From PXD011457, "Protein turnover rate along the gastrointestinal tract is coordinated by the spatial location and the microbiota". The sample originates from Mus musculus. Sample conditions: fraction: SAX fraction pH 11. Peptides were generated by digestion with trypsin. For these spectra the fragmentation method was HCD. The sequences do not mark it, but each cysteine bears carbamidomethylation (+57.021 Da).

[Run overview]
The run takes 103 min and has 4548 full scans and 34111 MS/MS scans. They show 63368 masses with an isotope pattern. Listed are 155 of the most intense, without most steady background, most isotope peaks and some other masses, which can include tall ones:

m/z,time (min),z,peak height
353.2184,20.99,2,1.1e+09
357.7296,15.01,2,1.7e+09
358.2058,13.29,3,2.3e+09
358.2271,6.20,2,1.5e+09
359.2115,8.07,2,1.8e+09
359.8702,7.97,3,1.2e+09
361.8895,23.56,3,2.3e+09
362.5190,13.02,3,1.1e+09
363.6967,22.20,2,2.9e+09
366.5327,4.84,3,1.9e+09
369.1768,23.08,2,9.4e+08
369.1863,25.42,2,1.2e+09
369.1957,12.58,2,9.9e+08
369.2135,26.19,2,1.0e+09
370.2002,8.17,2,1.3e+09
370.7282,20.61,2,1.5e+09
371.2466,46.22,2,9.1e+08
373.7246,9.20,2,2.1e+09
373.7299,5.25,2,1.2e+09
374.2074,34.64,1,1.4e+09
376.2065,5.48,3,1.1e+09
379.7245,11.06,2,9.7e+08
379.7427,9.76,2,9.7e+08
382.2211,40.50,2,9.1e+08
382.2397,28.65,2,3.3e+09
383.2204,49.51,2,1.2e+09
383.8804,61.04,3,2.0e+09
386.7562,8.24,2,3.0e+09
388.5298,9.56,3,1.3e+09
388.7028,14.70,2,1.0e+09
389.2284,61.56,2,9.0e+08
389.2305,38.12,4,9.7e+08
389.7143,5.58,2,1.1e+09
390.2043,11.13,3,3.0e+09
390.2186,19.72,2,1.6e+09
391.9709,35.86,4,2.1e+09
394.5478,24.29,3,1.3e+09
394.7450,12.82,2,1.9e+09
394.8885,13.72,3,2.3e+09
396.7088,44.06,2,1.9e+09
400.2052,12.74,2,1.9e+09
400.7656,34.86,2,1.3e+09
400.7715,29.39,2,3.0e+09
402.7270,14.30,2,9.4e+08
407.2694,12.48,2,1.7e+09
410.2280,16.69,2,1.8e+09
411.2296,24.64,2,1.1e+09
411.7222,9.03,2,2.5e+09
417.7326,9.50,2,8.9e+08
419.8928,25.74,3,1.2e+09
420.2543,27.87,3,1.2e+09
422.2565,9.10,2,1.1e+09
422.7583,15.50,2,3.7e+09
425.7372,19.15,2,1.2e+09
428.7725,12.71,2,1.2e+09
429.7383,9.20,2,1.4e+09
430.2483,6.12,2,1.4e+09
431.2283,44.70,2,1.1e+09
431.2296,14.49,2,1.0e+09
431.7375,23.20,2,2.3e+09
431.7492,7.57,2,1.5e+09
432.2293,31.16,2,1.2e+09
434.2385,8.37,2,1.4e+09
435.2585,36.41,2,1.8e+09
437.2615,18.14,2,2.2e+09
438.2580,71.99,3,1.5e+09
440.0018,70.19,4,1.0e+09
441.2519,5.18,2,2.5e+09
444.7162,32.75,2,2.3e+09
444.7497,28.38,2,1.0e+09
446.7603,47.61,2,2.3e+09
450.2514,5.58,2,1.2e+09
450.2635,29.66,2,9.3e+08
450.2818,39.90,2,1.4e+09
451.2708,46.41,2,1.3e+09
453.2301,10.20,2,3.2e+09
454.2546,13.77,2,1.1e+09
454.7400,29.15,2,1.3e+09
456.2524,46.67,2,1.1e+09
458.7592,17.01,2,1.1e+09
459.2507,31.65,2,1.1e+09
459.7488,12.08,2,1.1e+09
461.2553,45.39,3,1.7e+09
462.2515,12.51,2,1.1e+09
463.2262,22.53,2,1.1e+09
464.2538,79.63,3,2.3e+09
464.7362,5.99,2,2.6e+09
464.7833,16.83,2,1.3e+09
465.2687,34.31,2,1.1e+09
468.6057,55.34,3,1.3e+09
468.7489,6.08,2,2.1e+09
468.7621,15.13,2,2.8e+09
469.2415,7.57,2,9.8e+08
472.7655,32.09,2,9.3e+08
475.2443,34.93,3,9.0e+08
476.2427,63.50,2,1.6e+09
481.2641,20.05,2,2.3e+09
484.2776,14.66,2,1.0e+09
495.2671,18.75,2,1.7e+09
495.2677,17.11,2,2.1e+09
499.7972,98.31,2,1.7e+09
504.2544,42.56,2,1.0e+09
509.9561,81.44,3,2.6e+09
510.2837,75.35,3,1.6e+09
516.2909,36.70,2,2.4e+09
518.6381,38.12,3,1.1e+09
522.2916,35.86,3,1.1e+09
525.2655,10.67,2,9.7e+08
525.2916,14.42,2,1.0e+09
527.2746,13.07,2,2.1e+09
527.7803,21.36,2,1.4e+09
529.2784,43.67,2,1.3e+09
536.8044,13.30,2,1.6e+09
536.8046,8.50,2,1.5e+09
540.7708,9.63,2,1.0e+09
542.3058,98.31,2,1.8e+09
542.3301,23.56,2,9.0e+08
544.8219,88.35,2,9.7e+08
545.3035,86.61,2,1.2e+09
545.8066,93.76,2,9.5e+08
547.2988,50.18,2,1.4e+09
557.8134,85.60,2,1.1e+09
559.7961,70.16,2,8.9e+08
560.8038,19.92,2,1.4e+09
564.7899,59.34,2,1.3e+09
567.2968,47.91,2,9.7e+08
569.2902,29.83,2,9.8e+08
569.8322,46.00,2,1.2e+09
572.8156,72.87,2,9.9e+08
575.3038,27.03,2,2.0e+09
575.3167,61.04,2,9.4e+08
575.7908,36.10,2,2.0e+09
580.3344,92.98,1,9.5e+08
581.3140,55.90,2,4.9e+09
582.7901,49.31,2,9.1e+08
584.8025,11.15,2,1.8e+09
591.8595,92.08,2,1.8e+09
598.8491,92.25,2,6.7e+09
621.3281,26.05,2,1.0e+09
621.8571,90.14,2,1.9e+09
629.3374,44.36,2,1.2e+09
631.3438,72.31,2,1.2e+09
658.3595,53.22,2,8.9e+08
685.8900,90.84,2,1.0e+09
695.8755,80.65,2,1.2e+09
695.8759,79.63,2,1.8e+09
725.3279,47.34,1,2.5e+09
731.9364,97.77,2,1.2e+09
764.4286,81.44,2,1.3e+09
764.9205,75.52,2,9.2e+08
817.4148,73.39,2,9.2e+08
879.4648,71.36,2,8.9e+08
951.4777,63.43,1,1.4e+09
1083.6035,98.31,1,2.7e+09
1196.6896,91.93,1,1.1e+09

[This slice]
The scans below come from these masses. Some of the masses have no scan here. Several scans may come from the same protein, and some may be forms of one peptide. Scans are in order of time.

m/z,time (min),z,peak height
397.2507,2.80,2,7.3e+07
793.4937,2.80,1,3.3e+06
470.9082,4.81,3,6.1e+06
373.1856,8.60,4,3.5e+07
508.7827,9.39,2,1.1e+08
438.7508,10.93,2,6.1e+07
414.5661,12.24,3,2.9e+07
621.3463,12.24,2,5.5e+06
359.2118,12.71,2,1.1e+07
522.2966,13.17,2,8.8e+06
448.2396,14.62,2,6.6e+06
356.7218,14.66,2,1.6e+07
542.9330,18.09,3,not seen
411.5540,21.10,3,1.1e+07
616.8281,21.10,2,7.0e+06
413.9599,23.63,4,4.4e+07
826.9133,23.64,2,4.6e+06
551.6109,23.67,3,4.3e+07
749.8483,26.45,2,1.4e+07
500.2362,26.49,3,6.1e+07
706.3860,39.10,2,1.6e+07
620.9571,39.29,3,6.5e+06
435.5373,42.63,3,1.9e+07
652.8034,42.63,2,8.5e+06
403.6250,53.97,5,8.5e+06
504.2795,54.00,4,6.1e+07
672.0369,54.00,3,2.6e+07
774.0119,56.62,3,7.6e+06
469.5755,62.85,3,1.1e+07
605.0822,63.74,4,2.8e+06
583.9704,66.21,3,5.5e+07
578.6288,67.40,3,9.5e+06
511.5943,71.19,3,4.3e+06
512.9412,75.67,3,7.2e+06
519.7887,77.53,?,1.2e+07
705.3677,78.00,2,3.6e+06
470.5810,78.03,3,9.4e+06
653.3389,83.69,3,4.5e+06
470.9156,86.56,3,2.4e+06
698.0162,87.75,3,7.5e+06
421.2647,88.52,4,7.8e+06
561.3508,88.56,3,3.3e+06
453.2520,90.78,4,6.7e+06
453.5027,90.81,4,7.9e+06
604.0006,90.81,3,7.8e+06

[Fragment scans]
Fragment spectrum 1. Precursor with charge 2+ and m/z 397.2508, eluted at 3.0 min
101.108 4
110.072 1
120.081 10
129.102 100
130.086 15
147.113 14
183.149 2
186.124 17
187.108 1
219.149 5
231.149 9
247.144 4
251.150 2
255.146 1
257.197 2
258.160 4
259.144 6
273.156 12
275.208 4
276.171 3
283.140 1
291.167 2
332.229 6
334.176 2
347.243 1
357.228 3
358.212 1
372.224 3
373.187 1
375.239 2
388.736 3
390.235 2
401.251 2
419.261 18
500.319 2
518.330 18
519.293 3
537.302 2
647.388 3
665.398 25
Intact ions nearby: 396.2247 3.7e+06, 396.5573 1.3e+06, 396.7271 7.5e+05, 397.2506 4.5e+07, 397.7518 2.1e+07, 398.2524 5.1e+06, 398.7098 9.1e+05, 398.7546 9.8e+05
Matches: {"KFVSGKK": 0.99}
Source protein: Cytochrome b-c1 complex subunit 2, mitochondrial (Uqcrc2, Q9DB77)
Ion assignments:
147.113	y1
275.208	y2
332.229	y3
419.261	y4
518.330	y5
665.398	y6
276.171	b2
375.239	b3
519.293	b5
647.388	b6
129.102	y1-18
130.086	y1-17
257.197	y2-18
401.251	y4-18
500.319	y5-18
258.160	b2-18
259.144	b2-17
357.228	b3-18
358.212	b3-17
101.108	a1
347.243	a3
388.736	precursor-17(2+)
186.124	int GK
187.108	int VS
219.149	int FV-28
247.144	int FV
255.146	int SGK-18
273.156	int SGK
334.176	int FVS
372.224	int VSGK
120.081	imm(F)

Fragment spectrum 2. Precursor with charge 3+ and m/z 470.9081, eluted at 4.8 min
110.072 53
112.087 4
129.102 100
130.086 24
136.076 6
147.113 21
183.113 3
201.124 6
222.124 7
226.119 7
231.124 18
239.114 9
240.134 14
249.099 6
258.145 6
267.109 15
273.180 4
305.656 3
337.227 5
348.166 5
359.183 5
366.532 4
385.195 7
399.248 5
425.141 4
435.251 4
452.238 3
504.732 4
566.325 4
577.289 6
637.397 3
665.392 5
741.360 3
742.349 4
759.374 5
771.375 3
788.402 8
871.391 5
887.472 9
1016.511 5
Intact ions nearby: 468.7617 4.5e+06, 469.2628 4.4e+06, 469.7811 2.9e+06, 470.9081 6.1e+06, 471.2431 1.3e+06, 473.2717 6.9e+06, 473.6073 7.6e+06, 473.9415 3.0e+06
Matches: {"EKHEVADRAGGNK": 0.99}
Source protein: SR-related and CTD-associated factor 4 (Scaf4, Q7TSH6)
Ion assignments:
147.113	y1
359.183	y7(2+)
788.402	y8
887.472	y9
1016.511	y10
577.289	y11(2+)
385.195	y11(3+)
258.145	b2
129.102	y1-18
130.086	y1-17
771.375	y8-17
240.134	b2-18
110.072	imm(H)
112.087	imm(R-17)

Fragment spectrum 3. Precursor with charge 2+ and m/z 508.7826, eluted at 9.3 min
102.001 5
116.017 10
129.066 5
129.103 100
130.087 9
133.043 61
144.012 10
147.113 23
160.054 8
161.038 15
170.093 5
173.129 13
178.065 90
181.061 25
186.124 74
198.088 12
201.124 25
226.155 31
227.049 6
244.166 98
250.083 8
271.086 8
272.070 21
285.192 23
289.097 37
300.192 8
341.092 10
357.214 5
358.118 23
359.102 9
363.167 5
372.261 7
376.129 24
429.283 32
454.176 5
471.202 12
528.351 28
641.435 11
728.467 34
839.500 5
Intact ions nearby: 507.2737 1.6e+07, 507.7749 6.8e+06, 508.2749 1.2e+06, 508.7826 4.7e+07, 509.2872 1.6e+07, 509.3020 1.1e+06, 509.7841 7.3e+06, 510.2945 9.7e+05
Matches: {"CQSLVGKPK": 0.99}
Source protein: Caspase-6 (Casp6, O08738)
Ion assignments:
147.113	y1
244.166	y2
372.261	y3
429.283	y4
528.351	y5
641.435	y6
728.467	y7
289.097	b2
376.129	b3
129.103	y1-18
130.087	y1-17
226.155	y2-18
839.500	y8-17
271.086	b2-18
272.070	b2-17
358.118	b3-18
359.102	b3-17
471.202	b4-18
133.043	a1
173.129	int SL-28
186.124	int GK
201.124	int SL
285.192	int VGK
300.192	int SLV
357.214	int SLVG

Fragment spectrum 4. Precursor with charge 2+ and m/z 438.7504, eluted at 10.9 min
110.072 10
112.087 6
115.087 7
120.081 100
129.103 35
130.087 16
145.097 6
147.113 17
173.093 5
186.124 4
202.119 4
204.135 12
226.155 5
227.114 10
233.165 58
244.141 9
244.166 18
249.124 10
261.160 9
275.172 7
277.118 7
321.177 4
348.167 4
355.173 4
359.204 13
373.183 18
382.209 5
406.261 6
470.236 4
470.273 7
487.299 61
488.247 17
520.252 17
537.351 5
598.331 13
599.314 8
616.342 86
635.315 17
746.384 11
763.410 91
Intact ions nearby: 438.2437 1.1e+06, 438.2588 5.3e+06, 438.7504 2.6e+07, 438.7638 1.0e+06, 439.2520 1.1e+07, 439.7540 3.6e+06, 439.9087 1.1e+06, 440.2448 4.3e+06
Matches: {"IFESRPK": 0.99}
Source protein: Glutathione S-transferase theta-3 (Gstt3, Q99L20)
Ion assignments:
147.113	y1
244.166	y2
487.299	y4
616.342	y5
763.410	y6
382.209	y6(2+)
261.160	b2
129.103	y1-18
130.087	y1-17
226.155	y2-18
470.273	y4-17
598.331	y5-18
599.314	y5-17
746.384	y6-17
233.165	a2
244.141	int SR
249.124	int FE-28
277.118	int FE
355.173	int ESR-18
373.183	int ESR
470.236	int ESRP
520.252	int FESR
112.087	imm(R-17)
120.081	imm(F)

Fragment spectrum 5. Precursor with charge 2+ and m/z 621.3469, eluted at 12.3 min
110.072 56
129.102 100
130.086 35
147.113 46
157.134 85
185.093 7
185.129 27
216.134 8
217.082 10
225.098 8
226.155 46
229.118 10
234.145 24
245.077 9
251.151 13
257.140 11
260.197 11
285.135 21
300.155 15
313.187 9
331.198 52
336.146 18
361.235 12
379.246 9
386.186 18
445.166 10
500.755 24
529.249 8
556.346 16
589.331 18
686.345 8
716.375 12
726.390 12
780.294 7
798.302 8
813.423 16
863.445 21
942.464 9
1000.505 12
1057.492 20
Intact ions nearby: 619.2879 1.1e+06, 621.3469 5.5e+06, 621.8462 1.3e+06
Matches: {"KLHFCPKPSK": 0.99}
Source protein: Caspase-6 (Casp6, O08738)
Ion assignments:
147.113	y1
234.145	y2
331.198	y3
556.346	y5
716.375	y6
863.445	y7
1000.505	y8
500.755	y8(2+)
379.246	b3
686.345	b5
129.102	y1-18
130.086	y1-17
216.134	y2-18
313.187	y3-18
361.235	b3-18
386.186	int CPK
445.166	int HFC
110.072	imm(H)

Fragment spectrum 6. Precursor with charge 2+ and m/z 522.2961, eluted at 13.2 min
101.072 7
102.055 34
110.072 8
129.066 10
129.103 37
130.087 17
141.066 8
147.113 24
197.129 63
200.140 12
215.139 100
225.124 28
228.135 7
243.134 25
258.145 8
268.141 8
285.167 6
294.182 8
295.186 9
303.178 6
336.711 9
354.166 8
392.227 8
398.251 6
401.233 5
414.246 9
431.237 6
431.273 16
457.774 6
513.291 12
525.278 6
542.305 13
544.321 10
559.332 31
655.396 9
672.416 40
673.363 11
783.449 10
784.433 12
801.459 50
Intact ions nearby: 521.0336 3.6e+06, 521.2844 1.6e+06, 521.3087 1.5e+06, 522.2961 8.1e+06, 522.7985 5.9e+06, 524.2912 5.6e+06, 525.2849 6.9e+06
Matches: {"ELELQRQK": 0.99}
Source protein: GRB10-interacting GYF protein 2 (Gigyf2, Q6Y7W8)
Ion assignments:
147.113	y1
431.273	y3
559.332	y4
672.416	y5
336.711	y5(2+)
801.459	y6
401.233	y6(2+)
457.774	y7(2+)
243.134	b2
129.103	y1-18
130.087	y1-17
258.145	y2-17
414.246	y3-17
542.305	y4-17
783.449	y6-18
784.433	y6-17
392.227	y6-18(2+)
225.124	b2-18
354.166	b3-18
102.055	a1
215.139	a2
513.291	precursor-18(2+)
285.167	int QR
398.251	int LQR
101.072	imm(Q)

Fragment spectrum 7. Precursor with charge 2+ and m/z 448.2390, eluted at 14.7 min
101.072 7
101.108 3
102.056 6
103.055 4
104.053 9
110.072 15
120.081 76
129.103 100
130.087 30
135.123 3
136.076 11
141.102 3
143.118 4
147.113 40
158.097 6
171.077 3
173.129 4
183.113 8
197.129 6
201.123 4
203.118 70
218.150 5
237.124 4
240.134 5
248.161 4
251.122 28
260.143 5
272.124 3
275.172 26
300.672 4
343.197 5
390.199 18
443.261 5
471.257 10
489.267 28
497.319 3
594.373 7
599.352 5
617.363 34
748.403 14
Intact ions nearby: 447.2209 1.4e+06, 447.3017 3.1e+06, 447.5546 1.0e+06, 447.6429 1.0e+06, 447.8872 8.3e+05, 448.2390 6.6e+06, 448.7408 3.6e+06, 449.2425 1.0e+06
Matches: {"FMKVDGAK": 0.99}
Source protein: Prolyl endopeptidase (Prep, Q9QUR6)
Ion assignments:
147.113	y1
218.150	y2
275.172	y3
390.199	y4
489.267	y5
617.363	y6
748.403	y7
129.103	y1-18
130.087	y1-17
201.123	y2-17
471.257	y5-18
599.352	y6-18
300.672	y6-17(2+)
251.122	a2
260.143	int MK
272.124	int VDG
343.197	int KVD
101.108	imm(K)
104.053	imm(M)
120.081	imm(F)

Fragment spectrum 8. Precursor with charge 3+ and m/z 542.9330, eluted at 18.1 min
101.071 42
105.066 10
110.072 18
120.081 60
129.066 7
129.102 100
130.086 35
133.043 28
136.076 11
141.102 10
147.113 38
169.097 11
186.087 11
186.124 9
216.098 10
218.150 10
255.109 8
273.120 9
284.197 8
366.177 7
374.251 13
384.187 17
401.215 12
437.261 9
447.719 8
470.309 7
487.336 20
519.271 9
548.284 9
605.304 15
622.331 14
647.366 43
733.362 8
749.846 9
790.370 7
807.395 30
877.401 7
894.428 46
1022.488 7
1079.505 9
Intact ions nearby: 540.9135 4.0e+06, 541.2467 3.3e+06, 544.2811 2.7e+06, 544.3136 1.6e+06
Matches: {"KGSQFGQSCCLRAK": 0.99}
Source protein: Bifunctional glutamate/proline--tRNA ligase (Eprs1, Q8CGC7)
Ion assignments:
147.113	y1
218.150	y2
374.251	y3
487.336	y4
647.366	y5
807.395	y6
894.428	y7
447.719	y7(2+)
1022.488	y8
1079.505	y9
749.846	y13(2+)
186.124	b2
401.215	b4
548.284	b5
605.304	b6
733.362	b7
129.102	y1-18
130.086	y1-17
470.309	y4-17
790.370	y6-17
877.401	y7-17
169.097	b2-17
384.187	b4-17
186.087	int GQ
216.098	int SQ
255.109	int GSQ-18
273.120	int GSQ
101.071	imm(Q)
120.081	imm(F)
133.043	imm(C(cam))

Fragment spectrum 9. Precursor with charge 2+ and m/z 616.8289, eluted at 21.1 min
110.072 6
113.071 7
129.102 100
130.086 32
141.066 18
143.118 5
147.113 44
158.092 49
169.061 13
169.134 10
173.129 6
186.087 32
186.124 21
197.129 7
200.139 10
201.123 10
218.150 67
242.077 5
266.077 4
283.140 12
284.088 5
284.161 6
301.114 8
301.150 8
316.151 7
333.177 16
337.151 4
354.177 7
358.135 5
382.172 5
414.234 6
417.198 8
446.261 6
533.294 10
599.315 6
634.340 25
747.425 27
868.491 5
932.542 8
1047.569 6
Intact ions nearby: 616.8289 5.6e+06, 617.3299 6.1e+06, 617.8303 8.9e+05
Matches: {"NADGKITSLDAK": 0.99}
Source protein: Bifunctional glutamate/proline--tRNA ligase (Eprs1, Q8CGC7)
Ion assignments:
147.113	y1
218.150	y2
333.177	y3
446.261	y4
533.294	y5
634.340	y6
747.425	y7
932.542	y9
1047.569	y10
186.087	b2
301.114	b3
358.135	b4
599.315	b6
129.102	y1-18
130.086	y1-17
200.139	y2-18
201.123	y2-17
316.151	y3-17
169.061	b2-17
284.088	b3-17
158.092	a2
186.124	int GK
301.150	int DGK
414.234	int DGKI
417.198	int TSLD

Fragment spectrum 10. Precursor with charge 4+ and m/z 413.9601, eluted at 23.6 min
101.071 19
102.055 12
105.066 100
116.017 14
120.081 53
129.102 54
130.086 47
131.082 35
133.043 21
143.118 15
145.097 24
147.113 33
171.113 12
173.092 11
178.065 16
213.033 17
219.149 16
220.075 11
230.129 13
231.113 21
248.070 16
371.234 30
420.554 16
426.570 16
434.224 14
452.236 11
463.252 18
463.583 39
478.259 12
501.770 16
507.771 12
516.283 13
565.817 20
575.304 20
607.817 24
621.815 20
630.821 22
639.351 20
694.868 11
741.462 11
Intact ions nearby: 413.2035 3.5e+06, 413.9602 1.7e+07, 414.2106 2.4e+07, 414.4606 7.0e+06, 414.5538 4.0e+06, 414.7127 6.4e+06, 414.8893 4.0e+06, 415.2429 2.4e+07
Matches: {"SCQFVAVRRDTGEK": 0.90}
Source protein: Bifunctional glutamate/proline--tRNA ligase (Eprs1, Q8CGC7)
Ion assignments:
147.113	y1
434.224	y4
516.283	y9(2+)
565.817	y10(2+)
639.351	y11(2+)
426.570	y11(3+)
248.070	b2
129.102	y1-18
130.086	y1-17
507.771	y9-17(2+)
694.868	y12-17(2+)
220.075	a2
101.071	imm(Q)
102.055	imm(E)
120.081	imm(F)
133.043	imm(C(cam))

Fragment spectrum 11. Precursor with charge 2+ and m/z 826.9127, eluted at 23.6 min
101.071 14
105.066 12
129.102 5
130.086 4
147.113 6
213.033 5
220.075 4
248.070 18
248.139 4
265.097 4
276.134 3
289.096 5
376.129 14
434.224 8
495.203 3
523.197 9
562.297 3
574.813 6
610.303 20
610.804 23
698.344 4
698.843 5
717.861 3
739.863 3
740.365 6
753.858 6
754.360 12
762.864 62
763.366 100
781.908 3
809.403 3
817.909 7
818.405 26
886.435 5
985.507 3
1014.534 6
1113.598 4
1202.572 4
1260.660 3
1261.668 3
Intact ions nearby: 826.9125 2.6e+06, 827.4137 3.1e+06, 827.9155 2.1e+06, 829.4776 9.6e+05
The same neutral mass as scan 10, at another charge and at about the same time. Recurring here: that scan's b2, y1 and y4.
Matches: {"SCQFVAVRRDTGEK": 0.90}
Source protein: Bifunctional glutamate/proline--tRNA ligase (Eprs1, Q8CGC7)
Ion assignments:
147.113	y1
434.224	y4
248.070	b2
376.129	b3
523.197	b4
610.303	b10(2+)
753.858	b13(2+)
129.102	y1-18
130.086	y1-17
1014.534	y9-17
1113.598	y10-17
1260.660	y11-17
1202.572	b10-17
220.075	a2
495.203	a4
817.909	precursor-18(2+)
818.405	precursor-17(2+)
101.071	imm(Q)
610.804	b10(2+) M+1
1261.668	y11-17 M+1

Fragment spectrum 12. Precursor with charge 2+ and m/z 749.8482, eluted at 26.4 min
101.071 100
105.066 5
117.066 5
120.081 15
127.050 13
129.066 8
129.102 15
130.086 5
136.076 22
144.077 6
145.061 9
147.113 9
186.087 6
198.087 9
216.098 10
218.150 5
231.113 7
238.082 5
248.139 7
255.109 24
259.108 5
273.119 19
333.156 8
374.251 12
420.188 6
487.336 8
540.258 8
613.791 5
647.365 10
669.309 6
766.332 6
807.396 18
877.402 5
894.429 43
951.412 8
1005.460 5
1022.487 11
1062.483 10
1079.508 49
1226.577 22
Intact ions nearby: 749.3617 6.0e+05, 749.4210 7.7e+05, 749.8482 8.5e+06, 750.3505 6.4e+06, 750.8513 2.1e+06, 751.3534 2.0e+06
Against scan 8, this peptide measures about 128.10 Da lighter. Recurring here: that scan's y2, y3, y4, y5, y6, y7, y8 and y9. Moved by the same mass: scan 8's b4 to 273.119 (b3 here), b5 to 420.188 (b4 here).
Matches: {"GSQFGQSCCLRAK": 0.99}
Source protein: Bifunctional glutamate/proline--tRNA ligase (Eprs1, Q8CGC7)
Ion assignments:
147.113	y1
218.150	y2
374.251	y3
487.336	y4
647.365	y5
807.396	y6
894.429	y7
1022.487	y8
1079.508	y9
540.258	y9(2+)
1226.577	y10
613.791	y10(2+)
145.061	b2
273.119	b3
420.188	b4
129.102	y1-18
130.086	y1-17
877.402	y7-17
1005.460	y8-17
1062.483	y9-17
669.309	y11-17(2+)
127.050	b2-18
255.109	b3-18
117.066	a2
186.087	int GQ
198.087	int SQ-18
216.098	int SQ
333.156	int QFG
101.071	imm(Q)
120.081	imm(F)

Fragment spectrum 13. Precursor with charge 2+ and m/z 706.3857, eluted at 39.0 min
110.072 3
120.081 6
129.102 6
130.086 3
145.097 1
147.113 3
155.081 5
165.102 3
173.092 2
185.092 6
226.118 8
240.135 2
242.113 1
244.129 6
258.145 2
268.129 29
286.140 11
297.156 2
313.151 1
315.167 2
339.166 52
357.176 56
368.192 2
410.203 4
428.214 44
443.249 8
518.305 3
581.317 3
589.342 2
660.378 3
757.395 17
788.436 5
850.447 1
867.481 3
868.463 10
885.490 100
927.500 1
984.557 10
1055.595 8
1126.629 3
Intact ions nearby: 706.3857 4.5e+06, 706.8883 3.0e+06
Matches: {"(ac)-AATAAVPGAAAGRASK": 0.99}
Source protein: Translation initiation factor eIF2B subunit epsilon (Eif2b5, Q8CHW4)
Ion assignments:
147.113	y1
518.305	y5
589.342	y6
660.378	y7
788.436	y9
885.490	y10
443.249	y10(2+)
984.557	y11
1055.595	y12
1126.629	y13
185.092	b2
286.140	b3
357.176	b4
428.214	b5
129.102	y1-18
130.086	y1-17
867.481	y10-18
868.463	y10-17
268.129	b3-18
339.166	b4-18
410.203	b5-18
258.145	a3
145.097	int AT-28
155.081	int PG
173.092	int AT
226.118	int PGA
244.129	int ATA
297.156	int PGAA
315.167	int ATAA
368.192	int PGAAA

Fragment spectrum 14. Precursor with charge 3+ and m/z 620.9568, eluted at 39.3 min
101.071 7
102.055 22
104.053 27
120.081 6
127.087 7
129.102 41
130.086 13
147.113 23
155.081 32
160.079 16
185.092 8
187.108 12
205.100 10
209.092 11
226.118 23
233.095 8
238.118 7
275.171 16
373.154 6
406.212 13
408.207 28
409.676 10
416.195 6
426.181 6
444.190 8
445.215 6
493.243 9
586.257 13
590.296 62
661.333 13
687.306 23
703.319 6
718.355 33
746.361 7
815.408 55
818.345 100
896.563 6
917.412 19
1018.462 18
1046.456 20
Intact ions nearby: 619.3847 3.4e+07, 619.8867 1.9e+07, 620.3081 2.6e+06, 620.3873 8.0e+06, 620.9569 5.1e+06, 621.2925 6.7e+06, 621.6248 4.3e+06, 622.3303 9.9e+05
Matches: {"MTARDQDVEPGAPSMGAK": 0.99}
Source protein: Bifunctional glutamate/proline--tRNA ligase (Eprs1, Q8CGC7)
Ion assignments:
147.113	y1
275.171	y3
406.212	y4
493.243	y5
590.296	y6
661.333	y7
718.355	y8
815.408	y9
408.207	y9(2+)
233.095	b2
703.319	b6
818.345	b7
409.676	b7(2+)
917.412	b8
1046.456	b9
129.102	y1-18
130.086	y1-17
238.118	y5-18(2+)
205.100	a2
1018.462	a9
127.087	int PG-28
155.081	int PG
185.092	int PS
226.118	int PGA
373.154	int PSMG
444.190	int PSMGA
101.071	imm(Q)
102.055	imm(E)
104.053	imm(M)

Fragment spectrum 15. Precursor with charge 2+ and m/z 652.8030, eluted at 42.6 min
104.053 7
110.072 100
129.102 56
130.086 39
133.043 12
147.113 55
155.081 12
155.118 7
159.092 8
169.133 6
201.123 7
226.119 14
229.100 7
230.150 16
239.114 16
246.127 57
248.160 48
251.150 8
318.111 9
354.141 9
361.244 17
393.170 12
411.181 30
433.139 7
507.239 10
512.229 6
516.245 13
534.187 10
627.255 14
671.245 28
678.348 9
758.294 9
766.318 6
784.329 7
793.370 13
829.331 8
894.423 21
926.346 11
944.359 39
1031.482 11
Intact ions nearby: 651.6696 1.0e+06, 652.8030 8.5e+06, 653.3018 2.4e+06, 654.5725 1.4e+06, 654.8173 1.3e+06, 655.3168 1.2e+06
Matches: {"CLHTDMADITK": 0.99}
Source protein: N-acetyltransferase 8 (Nat8, Q9JIY7)
Ion assignments:
147.113	y1
248.160	y2
361.244	y3
678.348	y6
793.370	y7
894.423	y8
1031.482	y9
516.245	y9(2+)
411.181	b3
512.229	b4
627.255	b5
758.294	b6
829.331	b7
944.359	b8
129.102	y1-18
130.086	y1-17
230.150	y2-18
507.239	y9-18(2+)
393.170	b3-18
926.346	b8-18
133.043	a1
246.127	a2
239.114	int HT
251.150	int LH
318.111	int DMA
354.141	int HTD
433.139	int DMAD
104.053	imm(M)
110.072	imm(H)

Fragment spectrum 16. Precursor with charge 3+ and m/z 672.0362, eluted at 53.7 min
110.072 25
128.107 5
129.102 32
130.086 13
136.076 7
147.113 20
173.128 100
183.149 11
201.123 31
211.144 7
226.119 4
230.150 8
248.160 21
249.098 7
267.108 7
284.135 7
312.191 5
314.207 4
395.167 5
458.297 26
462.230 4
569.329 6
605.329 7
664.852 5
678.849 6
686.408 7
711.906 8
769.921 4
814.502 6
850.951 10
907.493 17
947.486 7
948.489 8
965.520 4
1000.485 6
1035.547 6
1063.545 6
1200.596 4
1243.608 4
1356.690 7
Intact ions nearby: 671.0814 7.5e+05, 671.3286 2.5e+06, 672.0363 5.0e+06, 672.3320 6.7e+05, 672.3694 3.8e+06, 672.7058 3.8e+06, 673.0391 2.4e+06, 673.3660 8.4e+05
Matches: {"SILYDERSVHKVEPITK": 0.99}
Source protein: Proteasome subunit alpha type-2 (Psma2, P49722)
Ion assignments:
147.113	y1
248.160	y2
458.297	y4
686.408	y6
814.502	y7
569.329	y10(2+)
711.906	y12(2+)
850.951	y14(2+)
907.493	y15(2+)
605.329	y15(3+)
201.123	b2
314.207	b3
1063.545	b9
1200.596	b10
664.852	b11(2+)
129.102	y1-18
130.086	y1-17
230.150	y2-18
173.128	a2
1035.547	a9
183.149	int PI-28
211.144	int PI
312.191	int PIT
110.072	imm(H)
136.076	imm(Y)

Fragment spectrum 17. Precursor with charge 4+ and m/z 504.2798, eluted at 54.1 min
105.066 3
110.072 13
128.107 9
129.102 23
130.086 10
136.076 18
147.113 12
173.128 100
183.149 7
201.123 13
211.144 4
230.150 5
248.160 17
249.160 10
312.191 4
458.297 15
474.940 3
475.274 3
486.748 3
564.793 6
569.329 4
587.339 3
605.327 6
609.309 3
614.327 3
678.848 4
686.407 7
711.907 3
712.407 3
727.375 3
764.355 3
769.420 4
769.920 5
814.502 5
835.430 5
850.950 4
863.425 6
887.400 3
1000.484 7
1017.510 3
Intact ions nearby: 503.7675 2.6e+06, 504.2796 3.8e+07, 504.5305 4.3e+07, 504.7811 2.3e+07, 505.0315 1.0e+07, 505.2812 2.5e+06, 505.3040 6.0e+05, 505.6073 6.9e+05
The same neutral mass as scan 16, at another charge and at about the same time. Recurring here: scan 16's y2, y4, y6, y7, y10(2+), y12(2+), y14(2+) and y15(3+).
Matches: {"SILYDERSVHKVEPITK": 0.99}
Source protein: Proteasome subunit alpha type-2 (Psma2, P49722)
Ion assignments:
147.113	y1
248.160	y2
458.297	y4
587.339	y5
686.407	y6
814.502	y7
569.329	y10(2+)
711.907	y12(2+)
474.940	y12(3+)
769.420	y13(2+)
850.950	y14(2+)
605.327	y15(3+)
201.123	b2
129.102	y1-18
130.086	y1-17
230.150	y2-18
173.128	a2
183.149	int PI-28
211.144	int PI
312.191	int PIT
110.072	imm(H)
136.076	imm(Y)
475.274	y12(3+) M+1
712.407	y12(2+) M+1
769.920	y13(2+) M+1

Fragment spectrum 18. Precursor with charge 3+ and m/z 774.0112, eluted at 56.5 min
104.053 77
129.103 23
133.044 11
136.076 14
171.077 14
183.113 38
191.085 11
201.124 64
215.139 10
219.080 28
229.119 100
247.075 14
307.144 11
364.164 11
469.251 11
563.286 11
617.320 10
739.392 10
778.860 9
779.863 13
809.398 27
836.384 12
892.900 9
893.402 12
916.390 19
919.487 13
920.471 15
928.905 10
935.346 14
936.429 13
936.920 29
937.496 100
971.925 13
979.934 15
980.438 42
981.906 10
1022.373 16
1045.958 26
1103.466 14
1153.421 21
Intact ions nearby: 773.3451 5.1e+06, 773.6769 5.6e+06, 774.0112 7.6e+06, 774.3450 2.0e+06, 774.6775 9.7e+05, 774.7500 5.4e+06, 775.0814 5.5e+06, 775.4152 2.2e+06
Matches: {"IDMSSNN(deam)GCMRDPTLYRCK at M+1": 0.80, "IDMSSNNGCMRDPTLYRCK at M+2": 0.05}
Either deamidation, or the instrument picked a heavier isotope.
Source protein: Bifunctional glutamate/proline--tRNA ligase (Eprs1, Q8CGC7)
Ion assignments under the best match:
307.144	y2
739.392	y5
937.496	y7
469.251	y7(2+)
778.860	y12(2+)
836.384	y13(2+)
893.402	y14(2+)
936.920	y15(2+)
980.438	y16(2+)
1045.958	y17(2+)
1103.466	y18(2+)
229.119	b2
129.103	y1-18
919.487	y7-18
920.471	y7-17
971.925	y16-17(2+)
201.124	a2
191.085	int MS-28
215.139	int TL
219.080	int MS
247.075	int DM
104.053	imm(M)
133.044	imm(C(cam))
136.076	imm(Y)

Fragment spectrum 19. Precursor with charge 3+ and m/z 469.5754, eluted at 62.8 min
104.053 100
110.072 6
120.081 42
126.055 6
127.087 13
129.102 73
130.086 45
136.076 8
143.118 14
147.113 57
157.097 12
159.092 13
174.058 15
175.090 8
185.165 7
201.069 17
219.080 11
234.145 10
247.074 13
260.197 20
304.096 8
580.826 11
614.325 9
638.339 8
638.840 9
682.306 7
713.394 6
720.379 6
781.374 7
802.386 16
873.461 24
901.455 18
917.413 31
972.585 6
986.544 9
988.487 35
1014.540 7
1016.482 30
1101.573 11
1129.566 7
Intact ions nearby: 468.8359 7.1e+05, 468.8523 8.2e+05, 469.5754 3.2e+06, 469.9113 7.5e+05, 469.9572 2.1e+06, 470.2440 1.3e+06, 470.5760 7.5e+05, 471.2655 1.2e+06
Matches: {"MDGMTIRENVIK": 0.99}
Source protein: Spliceosome associated factor 3, U4/U6 recycling protein (Sart3, Q9JLI8)
Ion assignments:
147.113	y1
260.197	y2
972.585	y8
580.826	y10(2+)
638.339	y11(2+)
247.074	b2
304.096	b3
129.102	y1-18
130.086	y1-17
219.080	a2
104.053	imm(M)
638.840	y11(2+) M+1

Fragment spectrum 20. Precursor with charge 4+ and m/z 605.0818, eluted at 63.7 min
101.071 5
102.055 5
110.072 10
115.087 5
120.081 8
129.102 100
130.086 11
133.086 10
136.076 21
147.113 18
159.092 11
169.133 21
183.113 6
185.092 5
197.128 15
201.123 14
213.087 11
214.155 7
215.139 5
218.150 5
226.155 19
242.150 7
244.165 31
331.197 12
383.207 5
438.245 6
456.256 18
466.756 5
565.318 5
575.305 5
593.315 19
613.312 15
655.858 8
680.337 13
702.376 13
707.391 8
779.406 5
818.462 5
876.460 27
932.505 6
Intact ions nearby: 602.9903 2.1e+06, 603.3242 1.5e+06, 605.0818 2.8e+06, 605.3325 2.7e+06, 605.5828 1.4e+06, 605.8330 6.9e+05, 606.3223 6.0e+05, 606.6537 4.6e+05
Matches: {"EVARHPKNPDVGLKPVWYSPK": 0.99}
Source protein: Bifunctional glutamate/proline--tRNA ligase (Eprs1, Q8CGC7)
Ion assignments:
147.113	y1
244.165	y2
331.197	y3
680.337	y5
779.406	y6
876.460	y7
456.256	b4
593.315	b5
818.462	b7
932.505	b8
466.756	b8(2+)
129.102	y1-18
130.086	y1-17
226.155	y2-18
438.245	b4-18
575.305	b5-18
102.055	a1
201.123	a2
565.318	a5
169.133	int PV-28
185.092	int SP
197.128	int PV
213.087	int PD
383.207	int PVW
110.072	imm(H)
136.076	imm(Y)
159.092	imm(W)

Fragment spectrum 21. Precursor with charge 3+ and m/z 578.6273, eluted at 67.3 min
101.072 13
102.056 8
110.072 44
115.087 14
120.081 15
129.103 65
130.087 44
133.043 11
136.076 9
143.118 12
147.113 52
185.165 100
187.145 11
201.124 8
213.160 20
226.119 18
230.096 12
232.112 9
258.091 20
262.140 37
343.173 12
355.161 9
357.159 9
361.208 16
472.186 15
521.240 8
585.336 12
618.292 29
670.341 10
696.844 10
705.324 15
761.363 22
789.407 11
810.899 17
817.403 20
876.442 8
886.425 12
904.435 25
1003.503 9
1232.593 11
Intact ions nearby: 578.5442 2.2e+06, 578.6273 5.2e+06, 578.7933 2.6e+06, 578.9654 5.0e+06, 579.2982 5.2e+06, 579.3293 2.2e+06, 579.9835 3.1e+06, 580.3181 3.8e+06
Matches: {"IVEGRPMFVSPCVDK": 0.99}
Source protein: Spliceosome associated factor 3, U4/U6 recycling protein (Sart3, Q9JLI8)
Ion assignments:
147.113	y1
262.140	y2
361.208	y3
521.240	y4
618.292	y5
705.324	y6
696.844	y12(2+)
761.363	y13(2+)
810.899	y14(2+)
213.160	b2
129.103	y1-18
130.087	y1-17
185.165	a2
230.096	int PC-28
258.091	int PC
343.173	int EGR
357.159	int PCV
472.186	int PCVD
102.056	imm(E)
120.081	imm(F)
133.043	imm(C(cam))

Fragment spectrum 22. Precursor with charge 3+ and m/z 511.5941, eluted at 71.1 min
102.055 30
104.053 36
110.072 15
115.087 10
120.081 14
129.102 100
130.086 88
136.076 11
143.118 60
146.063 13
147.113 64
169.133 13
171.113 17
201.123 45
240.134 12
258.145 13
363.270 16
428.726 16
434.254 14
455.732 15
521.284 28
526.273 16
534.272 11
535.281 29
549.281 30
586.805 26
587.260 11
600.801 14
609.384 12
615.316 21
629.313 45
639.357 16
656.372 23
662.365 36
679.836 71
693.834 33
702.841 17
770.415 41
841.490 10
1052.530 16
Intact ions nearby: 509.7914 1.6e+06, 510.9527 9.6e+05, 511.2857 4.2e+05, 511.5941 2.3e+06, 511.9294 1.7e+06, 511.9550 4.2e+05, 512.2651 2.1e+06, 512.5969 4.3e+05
Matches: {"(ac)-MDRAALRAAAMGEK": 0.90}
Source protein: Kinase suppressor of Ras 1 (Ksr1, Q61097)
Ion assignments:
147.113	y1
587.260	b5
428.726	b7(2+)
535.281	b10(2+)
600.801	b11(2+)
629.313	b12(2+)
693.834	b13(2+)
129.102	y1-18
130.086	y1-17
258.145	y2-18
455.732	b8-17(2+)
1052.530	b10-17
526.273	b10-18(2+)
146.063	a1
102.055	imm(E)
104.053	imm(M)
Likely co-fragmented peptide: GIRLSENVIDRMK, 3+, precursor 510.95. Ions: b2 171.113, y3 434.254, y4 549.281, b6 656.372, y5 662.365, b7 770.415

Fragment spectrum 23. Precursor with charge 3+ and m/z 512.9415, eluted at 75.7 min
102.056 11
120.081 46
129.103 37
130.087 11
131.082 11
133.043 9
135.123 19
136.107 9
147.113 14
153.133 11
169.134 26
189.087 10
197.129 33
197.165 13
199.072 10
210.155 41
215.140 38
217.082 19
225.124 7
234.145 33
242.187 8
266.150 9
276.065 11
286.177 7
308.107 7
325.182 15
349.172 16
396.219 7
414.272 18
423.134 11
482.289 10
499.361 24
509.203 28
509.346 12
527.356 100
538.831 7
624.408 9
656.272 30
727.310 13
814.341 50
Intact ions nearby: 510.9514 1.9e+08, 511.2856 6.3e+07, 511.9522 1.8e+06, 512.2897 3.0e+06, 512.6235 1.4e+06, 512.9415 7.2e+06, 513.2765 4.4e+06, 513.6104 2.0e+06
Matches: {"KLTAIPVSAFCDSK": 0.99}
Source protein: Kynurenine--oxoglutarate transaminase 3 (Kyat3, Q71RI9)
Ion assignments:
147.113	y1
234.145	y2
349.172	y3
509.203	y4
656.272	y5
727.310	y6
814.341	y7
242.187	b2
414.272	b4
527.356	b5
624.408	b6
129.103	y1-18
130.087	y1-17
509.346	b5-18
499.361	a5
169.134	int PV-28
197.129	int PV
215.140	int LT
276.065	int CD
286.177	int LTA
308.107	int FC
423.134	int FCD
120.081	imm(F)
133.043	imm(C(cam))

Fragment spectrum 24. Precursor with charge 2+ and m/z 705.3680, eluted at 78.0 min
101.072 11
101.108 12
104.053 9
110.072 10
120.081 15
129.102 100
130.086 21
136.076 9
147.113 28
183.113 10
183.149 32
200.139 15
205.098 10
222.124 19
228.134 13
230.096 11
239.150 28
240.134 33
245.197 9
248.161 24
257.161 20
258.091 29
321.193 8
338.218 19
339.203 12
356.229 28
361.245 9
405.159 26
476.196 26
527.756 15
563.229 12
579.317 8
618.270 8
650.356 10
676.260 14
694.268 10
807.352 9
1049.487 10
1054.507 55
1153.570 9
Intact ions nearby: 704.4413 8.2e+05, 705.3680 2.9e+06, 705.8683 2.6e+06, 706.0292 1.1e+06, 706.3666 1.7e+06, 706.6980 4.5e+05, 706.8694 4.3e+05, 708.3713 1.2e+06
Matches: {"KQVPCFASMLTK": 0.99}
Source protein: Caspase-6 (Casp6, O08738)
Ion assignments:
147.113	y1
248.161	y2
361.245	y3
579.317	y5
650.356	y6
1054.507	y9
527.756	y9(2+)
1153.570	y10
257.161	b2
356.229	b3
1049.487	b9
129.102	y1-18
130.086	y1-17
239.150	b2-18
240.134	b2-17
338.218	b3-18
339.203	b3-17
101.108	a1
200.139	int QV-28
228.134	int QV
230.096	int PC-28
258.091	int PC
405.159	int PCF
476.196	int PCFA
563.229	int PCFAS
694.268	int PCFASM
101.072	imm(Q)
104.053	imm(M)
120.081	imm(F)

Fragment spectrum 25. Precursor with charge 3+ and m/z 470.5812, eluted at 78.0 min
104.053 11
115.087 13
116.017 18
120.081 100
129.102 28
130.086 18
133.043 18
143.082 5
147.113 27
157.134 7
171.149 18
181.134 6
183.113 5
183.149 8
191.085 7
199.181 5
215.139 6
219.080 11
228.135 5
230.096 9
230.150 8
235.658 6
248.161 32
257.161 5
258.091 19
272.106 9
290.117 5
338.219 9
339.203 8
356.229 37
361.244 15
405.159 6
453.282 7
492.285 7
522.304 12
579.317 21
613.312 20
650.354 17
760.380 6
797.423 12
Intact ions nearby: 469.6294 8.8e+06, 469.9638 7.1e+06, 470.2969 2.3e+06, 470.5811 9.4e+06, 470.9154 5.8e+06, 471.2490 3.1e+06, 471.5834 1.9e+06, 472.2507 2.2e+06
Same neutral mass as scan 24, at another charge and at about the same time. Recurring here: scan 24's b2, b3, y1, y2, y3, y5 and y6.
Matches: {"KQVPCFASMLTK": 0.99}
Source protein: Caspase-6 (Casp6, O08738)
Ion assignments:
147.113	y1
248.161	y2
361.244	y3
492.285	y4
579.317	y5
650.354	y6
797.423	y7
257.161	b2
356.229	b3
453.282	b4
613.312	b5
760.380	b6
129.102	y1-18
130.086	y1-17
230.150	y2-18
120.081	b2-18(2+)
338.219	b3-18
339.203	b3-17
191.085	int SM-28
215.139	int LT
219.080	int SM
228.135	int QV
230.096	int PC-28
258.091	int PC
272.106	int ASM-18
290.117	int ASM
405.159	int PCF
104.053	imm(M)
133.043	imm(C(cam))

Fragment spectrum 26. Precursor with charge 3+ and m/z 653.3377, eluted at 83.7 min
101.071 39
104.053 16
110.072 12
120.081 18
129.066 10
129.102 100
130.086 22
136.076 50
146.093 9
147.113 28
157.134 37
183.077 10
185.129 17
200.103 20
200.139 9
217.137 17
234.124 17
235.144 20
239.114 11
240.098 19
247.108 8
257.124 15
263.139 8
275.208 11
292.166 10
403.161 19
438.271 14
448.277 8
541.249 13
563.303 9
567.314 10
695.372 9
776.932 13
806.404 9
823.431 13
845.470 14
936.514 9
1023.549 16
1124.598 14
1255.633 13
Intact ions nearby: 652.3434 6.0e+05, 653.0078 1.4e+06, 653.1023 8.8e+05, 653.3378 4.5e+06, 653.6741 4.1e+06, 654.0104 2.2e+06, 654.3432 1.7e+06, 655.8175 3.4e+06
Matches: {"LAQQYVMTSLQQEYKK": 0.99}
Source protein: Focal adhesion kinase 1 (Ptk2, P34152)
Ion assignments:
147.113	y1
275.208	y2
438.271	y3
567.314	y4
695.372	y5
823.431	y6
936.514	y7
1023.549	y8
1124.598	y9
1255.633	y10
185.129	b2
129.102	y1-18
130.086	y1-17
806.404	y6-17
157.134	a2
200.103	int AQ
235.144	int YV-28
257.124	int QQ
263.139	int YV
292.166	int YK
101.071	imm(Q)
104.053	imm(M)
136.076	imm(Y)

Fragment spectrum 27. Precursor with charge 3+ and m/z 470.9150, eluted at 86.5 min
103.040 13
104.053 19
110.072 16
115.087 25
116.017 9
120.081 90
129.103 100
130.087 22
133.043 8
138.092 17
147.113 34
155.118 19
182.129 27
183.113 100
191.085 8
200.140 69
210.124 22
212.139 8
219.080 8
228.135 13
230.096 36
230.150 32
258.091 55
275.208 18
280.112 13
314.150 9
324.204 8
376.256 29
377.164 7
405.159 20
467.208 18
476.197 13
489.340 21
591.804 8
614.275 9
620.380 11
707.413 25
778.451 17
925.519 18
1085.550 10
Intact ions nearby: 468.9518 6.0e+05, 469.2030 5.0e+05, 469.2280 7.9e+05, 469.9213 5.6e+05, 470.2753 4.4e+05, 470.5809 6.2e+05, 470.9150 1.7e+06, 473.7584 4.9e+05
Matches: {"QVPCFASMLTKK at M+1": 0.99}
Source protein: Caspase-6 (Casp6, O08738)
Ion assignments:
147.113	y1
275.208	y2
376.256	y3
489.340	y4
620.380	y5
707.413	y6
778.451	y7
925.519	y8
1085.550	y9
591.804	y10(2+)
228.135	b2
129.103	y1-18
130.087	y1-17
210.124	b2-18
467.208	b4-18
614.275	b5-18
200.140	a2
191.085	int SM-28
212.139	int TK-18
219.080	int SM
230.096	int PC-28
230.150	int TK
258.091	int PC
405.159	int PCF
476.197	int PCFA
104.053	imm(M)
120.081	imm(F)
133.043	imm(C(cam))

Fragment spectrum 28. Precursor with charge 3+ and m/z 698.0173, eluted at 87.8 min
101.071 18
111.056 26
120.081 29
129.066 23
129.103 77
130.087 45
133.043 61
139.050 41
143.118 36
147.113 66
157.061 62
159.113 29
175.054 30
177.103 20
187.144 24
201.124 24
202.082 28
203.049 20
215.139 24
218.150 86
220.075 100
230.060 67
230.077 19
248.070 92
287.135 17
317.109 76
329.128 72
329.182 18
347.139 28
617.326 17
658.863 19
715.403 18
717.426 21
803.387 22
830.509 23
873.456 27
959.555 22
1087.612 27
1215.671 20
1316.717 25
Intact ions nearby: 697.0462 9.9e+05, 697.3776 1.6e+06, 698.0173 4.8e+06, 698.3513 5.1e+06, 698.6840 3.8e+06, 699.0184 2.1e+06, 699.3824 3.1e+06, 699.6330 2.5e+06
Matches: {"CSVSNDLTQQEIRTLEAK": 0.99}
Source protein: Kinase suppressor of Ras 1 (Ksr1, Q61097)
Ion assignments:
147.113	y1
218.150	y2
717.426	y6
830.509	y7
959.555	y8
1087.612	y9
1215.671	y10
1316.717	y11
658.863	y11(2+)
715.403	y12(2+)
873.456	y15(2+)
248.070	b2
347.139	b3
129.103	y1-18
130.087	y1-17
201.124	y2-17
329.182	y3-18
230.060	b2-18
329.128	b3-18
133.043	a1
220.075	a2
187.144	int LT-28
202.082	int SN
215.139	int LT
230.077	int ND
317.109	int SND
101.071	imm(Q)

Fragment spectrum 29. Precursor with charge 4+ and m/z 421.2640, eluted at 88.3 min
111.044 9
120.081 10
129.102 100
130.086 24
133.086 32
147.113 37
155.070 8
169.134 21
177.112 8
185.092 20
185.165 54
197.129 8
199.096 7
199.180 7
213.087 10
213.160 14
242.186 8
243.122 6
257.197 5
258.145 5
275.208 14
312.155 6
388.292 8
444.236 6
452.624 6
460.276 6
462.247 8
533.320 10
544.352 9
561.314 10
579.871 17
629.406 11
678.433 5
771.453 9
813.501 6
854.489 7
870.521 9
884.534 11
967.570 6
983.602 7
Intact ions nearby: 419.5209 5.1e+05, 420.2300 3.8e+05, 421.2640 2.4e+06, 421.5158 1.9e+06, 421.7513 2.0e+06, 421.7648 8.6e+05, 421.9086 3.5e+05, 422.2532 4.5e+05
Matches: {"VIDPVAPRYVALLKK": 0.99}
Source protein: Bifunctional glutamate/proline--tRNA ligase (Eprs1, Q8CGC7)
Ion assignments:
147.113	y1
275.208	y2
388.292	y3
544.352	y9(2+)
579.871	y10(2+)
629.406	y11(2+)
213.160	b2
129.102	y1-18
130.086	y1-17
257.197	y2-18
185.165	a2
312.155	int DPV

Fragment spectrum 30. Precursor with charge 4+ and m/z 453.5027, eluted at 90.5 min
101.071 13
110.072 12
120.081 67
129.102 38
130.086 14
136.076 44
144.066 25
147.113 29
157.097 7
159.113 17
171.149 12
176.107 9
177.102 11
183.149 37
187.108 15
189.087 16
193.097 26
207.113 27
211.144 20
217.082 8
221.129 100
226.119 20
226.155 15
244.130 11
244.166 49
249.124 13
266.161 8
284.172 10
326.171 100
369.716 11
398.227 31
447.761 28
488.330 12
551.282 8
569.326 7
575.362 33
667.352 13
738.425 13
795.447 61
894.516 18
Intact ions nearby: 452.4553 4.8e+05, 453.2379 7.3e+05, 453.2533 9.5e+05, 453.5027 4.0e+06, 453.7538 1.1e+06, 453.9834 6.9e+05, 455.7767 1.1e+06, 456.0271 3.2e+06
Matches: {"TFPLDVGSVVGYSGRKK at M+1": 0.99}
Source protein: Prolyl endopeptidase (Prep, Q9QUR6)
Ion assignments:
147.113	y1
488.330	y4
575.362	y5
738.425	y6
369.716	y6(2+)
795.447	y7
398.227	y7(2+)
894.516	y8
447.761	y8(2+)
569.326	y11(2+)
249.124	b2
129.102	y1-18
130.086	y1-17
221.129	a2
157.097	int VG
159.113	int SV-28
183.149	int PL-28
187.108	int SV
211.144	int PL
226.119	int VGS-18
244.130	int VGS
326.171	int PLD
120.081	imm(F)
136.076	imm(Y)

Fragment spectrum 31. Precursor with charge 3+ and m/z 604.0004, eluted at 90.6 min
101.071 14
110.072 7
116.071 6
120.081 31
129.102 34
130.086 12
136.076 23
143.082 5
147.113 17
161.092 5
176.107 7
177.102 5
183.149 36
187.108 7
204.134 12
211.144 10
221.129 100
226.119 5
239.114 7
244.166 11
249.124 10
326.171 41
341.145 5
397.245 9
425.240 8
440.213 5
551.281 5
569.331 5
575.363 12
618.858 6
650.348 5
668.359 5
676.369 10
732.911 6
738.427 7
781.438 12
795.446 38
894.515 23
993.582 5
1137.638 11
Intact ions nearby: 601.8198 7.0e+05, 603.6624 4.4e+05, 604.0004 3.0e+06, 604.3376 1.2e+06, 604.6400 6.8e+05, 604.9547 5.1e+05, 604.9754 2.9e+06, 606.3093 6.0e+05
Matches: {"TFPLDVGSVVGYSGRKK": 0.99}
Source protein: Prolyl endopeptidase (Prep, Q9QUR6)
Ion assignments:
147.113	y1
575.363	y5
738.427	y6
795.446	y7
894.515	y8
993.582	y9
1137.638	y11
618.858	y12(2+)
676.369	y13(2+)
732.911	y14(2+)
781.438	y15(2+)
249.124	b2
129.102	y1-18
130.086	y1-17
221.129	a2
183.149	int PL-28
187.108	int SV
211.144	int PL
326.171	int PLD
425.240	int PLDV
120.081	imm(F)
136.076	imm(Y)

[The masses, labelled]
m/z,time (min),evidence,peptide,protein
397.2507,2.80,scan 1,KFVSGKK,Uqcrc2
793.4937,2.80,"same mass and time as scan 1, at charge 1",KFVSGKK,Uqcrc2
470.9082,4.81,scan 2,EKHEVADRAGGNK,Scaf4
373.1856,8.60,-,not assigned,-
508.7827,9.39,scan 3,CQSLVGKPK,Casp6
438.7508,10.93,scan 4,IFESRPK,Gstt3
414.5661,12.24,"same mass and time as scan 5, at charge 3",KLHFCPKPSK,Casp6
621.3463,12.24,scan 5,KLHFCPKPSK,Casp6
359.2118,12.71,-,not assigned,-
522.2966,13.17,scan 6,ELELQRQK,Gigyf2
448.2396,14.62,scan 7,FMKVDGAK,Prep
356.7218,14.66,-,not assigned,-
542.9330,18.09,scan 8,KGSQFGQSCCLRAK,Eprs1
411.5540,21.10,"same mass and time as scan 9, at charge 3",NADGKITSLDAK,Eprs1
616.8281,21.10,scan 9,NADGKITSLDAK,Eprs1
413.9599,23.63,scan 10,SCQFVAVRRDTGEK,Eprs1
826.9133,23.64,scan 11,SCQFVAVRRDTGEK,Eprs1
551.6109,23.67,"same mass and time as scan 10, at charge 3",SCQFVAVRRDTGEK,Eprs1
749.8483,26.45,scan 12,GSQFGQSCCLRAK,Eprs1
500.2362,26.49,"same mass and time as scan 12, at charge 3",GSQFGQSCCLRAK,Eprs1
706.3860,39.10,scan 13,(ac)-AATAAVPGAAAGRASK,Eif2b5
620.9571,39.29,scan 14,MTARDQDVEPGAPSMGAK,Eprs1
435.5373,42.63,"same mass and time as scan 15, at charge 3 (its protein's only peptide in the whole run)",CLHTDMADITK,Nat8 (rests on one peptide)
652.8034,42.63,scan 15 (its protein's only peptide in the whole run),CLHTDMADITK,Nat8 (rests on one peptide)
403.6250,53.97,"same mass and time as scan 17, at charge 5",SILYDERSVHKVEPITK,Psma2
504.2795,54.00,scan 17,SILYDERSVHKVEPITK,Psma2
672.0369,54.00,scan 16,SILYDERSVHKVEPITK,Psma2
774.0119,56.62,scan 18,IDMSSNN(deam)GCMRDPTLYRCK at M+1 (uncertain),Eprs1
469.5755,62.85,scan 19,MDGMTIRENVIK,Sart3
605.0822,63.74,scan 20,EVARHPKNPDVGLKPVWYSPK,Eprs1
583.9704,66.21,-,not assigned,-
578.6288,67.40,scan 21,IVEGRPMFVSPCVDK,Sart3
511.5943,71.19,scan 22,(ac)-MDRAALRAAAMGEK,Ksr1
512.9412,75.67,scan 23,KLTAIPVSAFCDSK,Kyat3
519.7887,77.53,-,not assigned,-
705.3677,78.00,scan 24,KQVPCFASMLTK,Casp6
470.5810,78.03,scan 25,KQVPCFASMLTK,Casp6
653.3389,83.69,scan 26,LAQQYVMTSLQQEYKK,Ptk2
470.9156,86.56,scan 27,QVPCFASMLTKK at M+1,Casp6
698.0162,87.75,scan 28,CSVSNDLTQQEIRTLEAK,Ksr1
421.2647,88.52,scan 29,VIDPVAPRYVALLKK,Eprs1
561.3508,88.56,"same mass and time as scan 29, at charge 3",VIDPVAPRYVALLKK,Eprs1
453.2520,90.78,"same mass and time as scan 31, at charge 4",TFPLDVGSVVGYSGRKK,Prep
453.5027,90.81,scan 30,TFPLDVGSVVGYSGRKK at M+1,Prep
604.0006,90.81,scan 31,TFPLDVGSVVGYSGRKK,Prep

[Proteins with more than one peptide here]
- Scans 3, 5, 24, 25 and 27: 4 peptides of Caspase-6 (Casp6, O08738). These scans cover residues 131-139 and 255-276 of its 276 residues.
- Scans 7, 30 and 31: 2 peptides of Prolyl endopeptidase (Prep, Q9QUR6). These scans cover residues 155-162 and 374-390 of its 710 residues.
- Scans 8, 9, 10, 11, 12, 14, 18, 20 and 29: 8 peptides of Bifunctional glutamate/proline--tRNA ligase (Eprs1, Q8CGC7). These scans cover residues 328-360, 499-513, 529-549, 582-593, 1376-1389 and 1460-1477 of its 1512 residues.
- Scans 19 and 21: 2 peptides of Spliceosome associated factor 3, U4/U6 recycling protein (Sart3, Q9JLI8). These scans cover residues 769-783 and 861-872 of its 962 residues.
- Scans 22 and 28: 2 peptides of Kinase suppressor of Ras 1 (Ksr1, Q61097). These scans cover residues 1-14 and 60-77 of its 873 residues.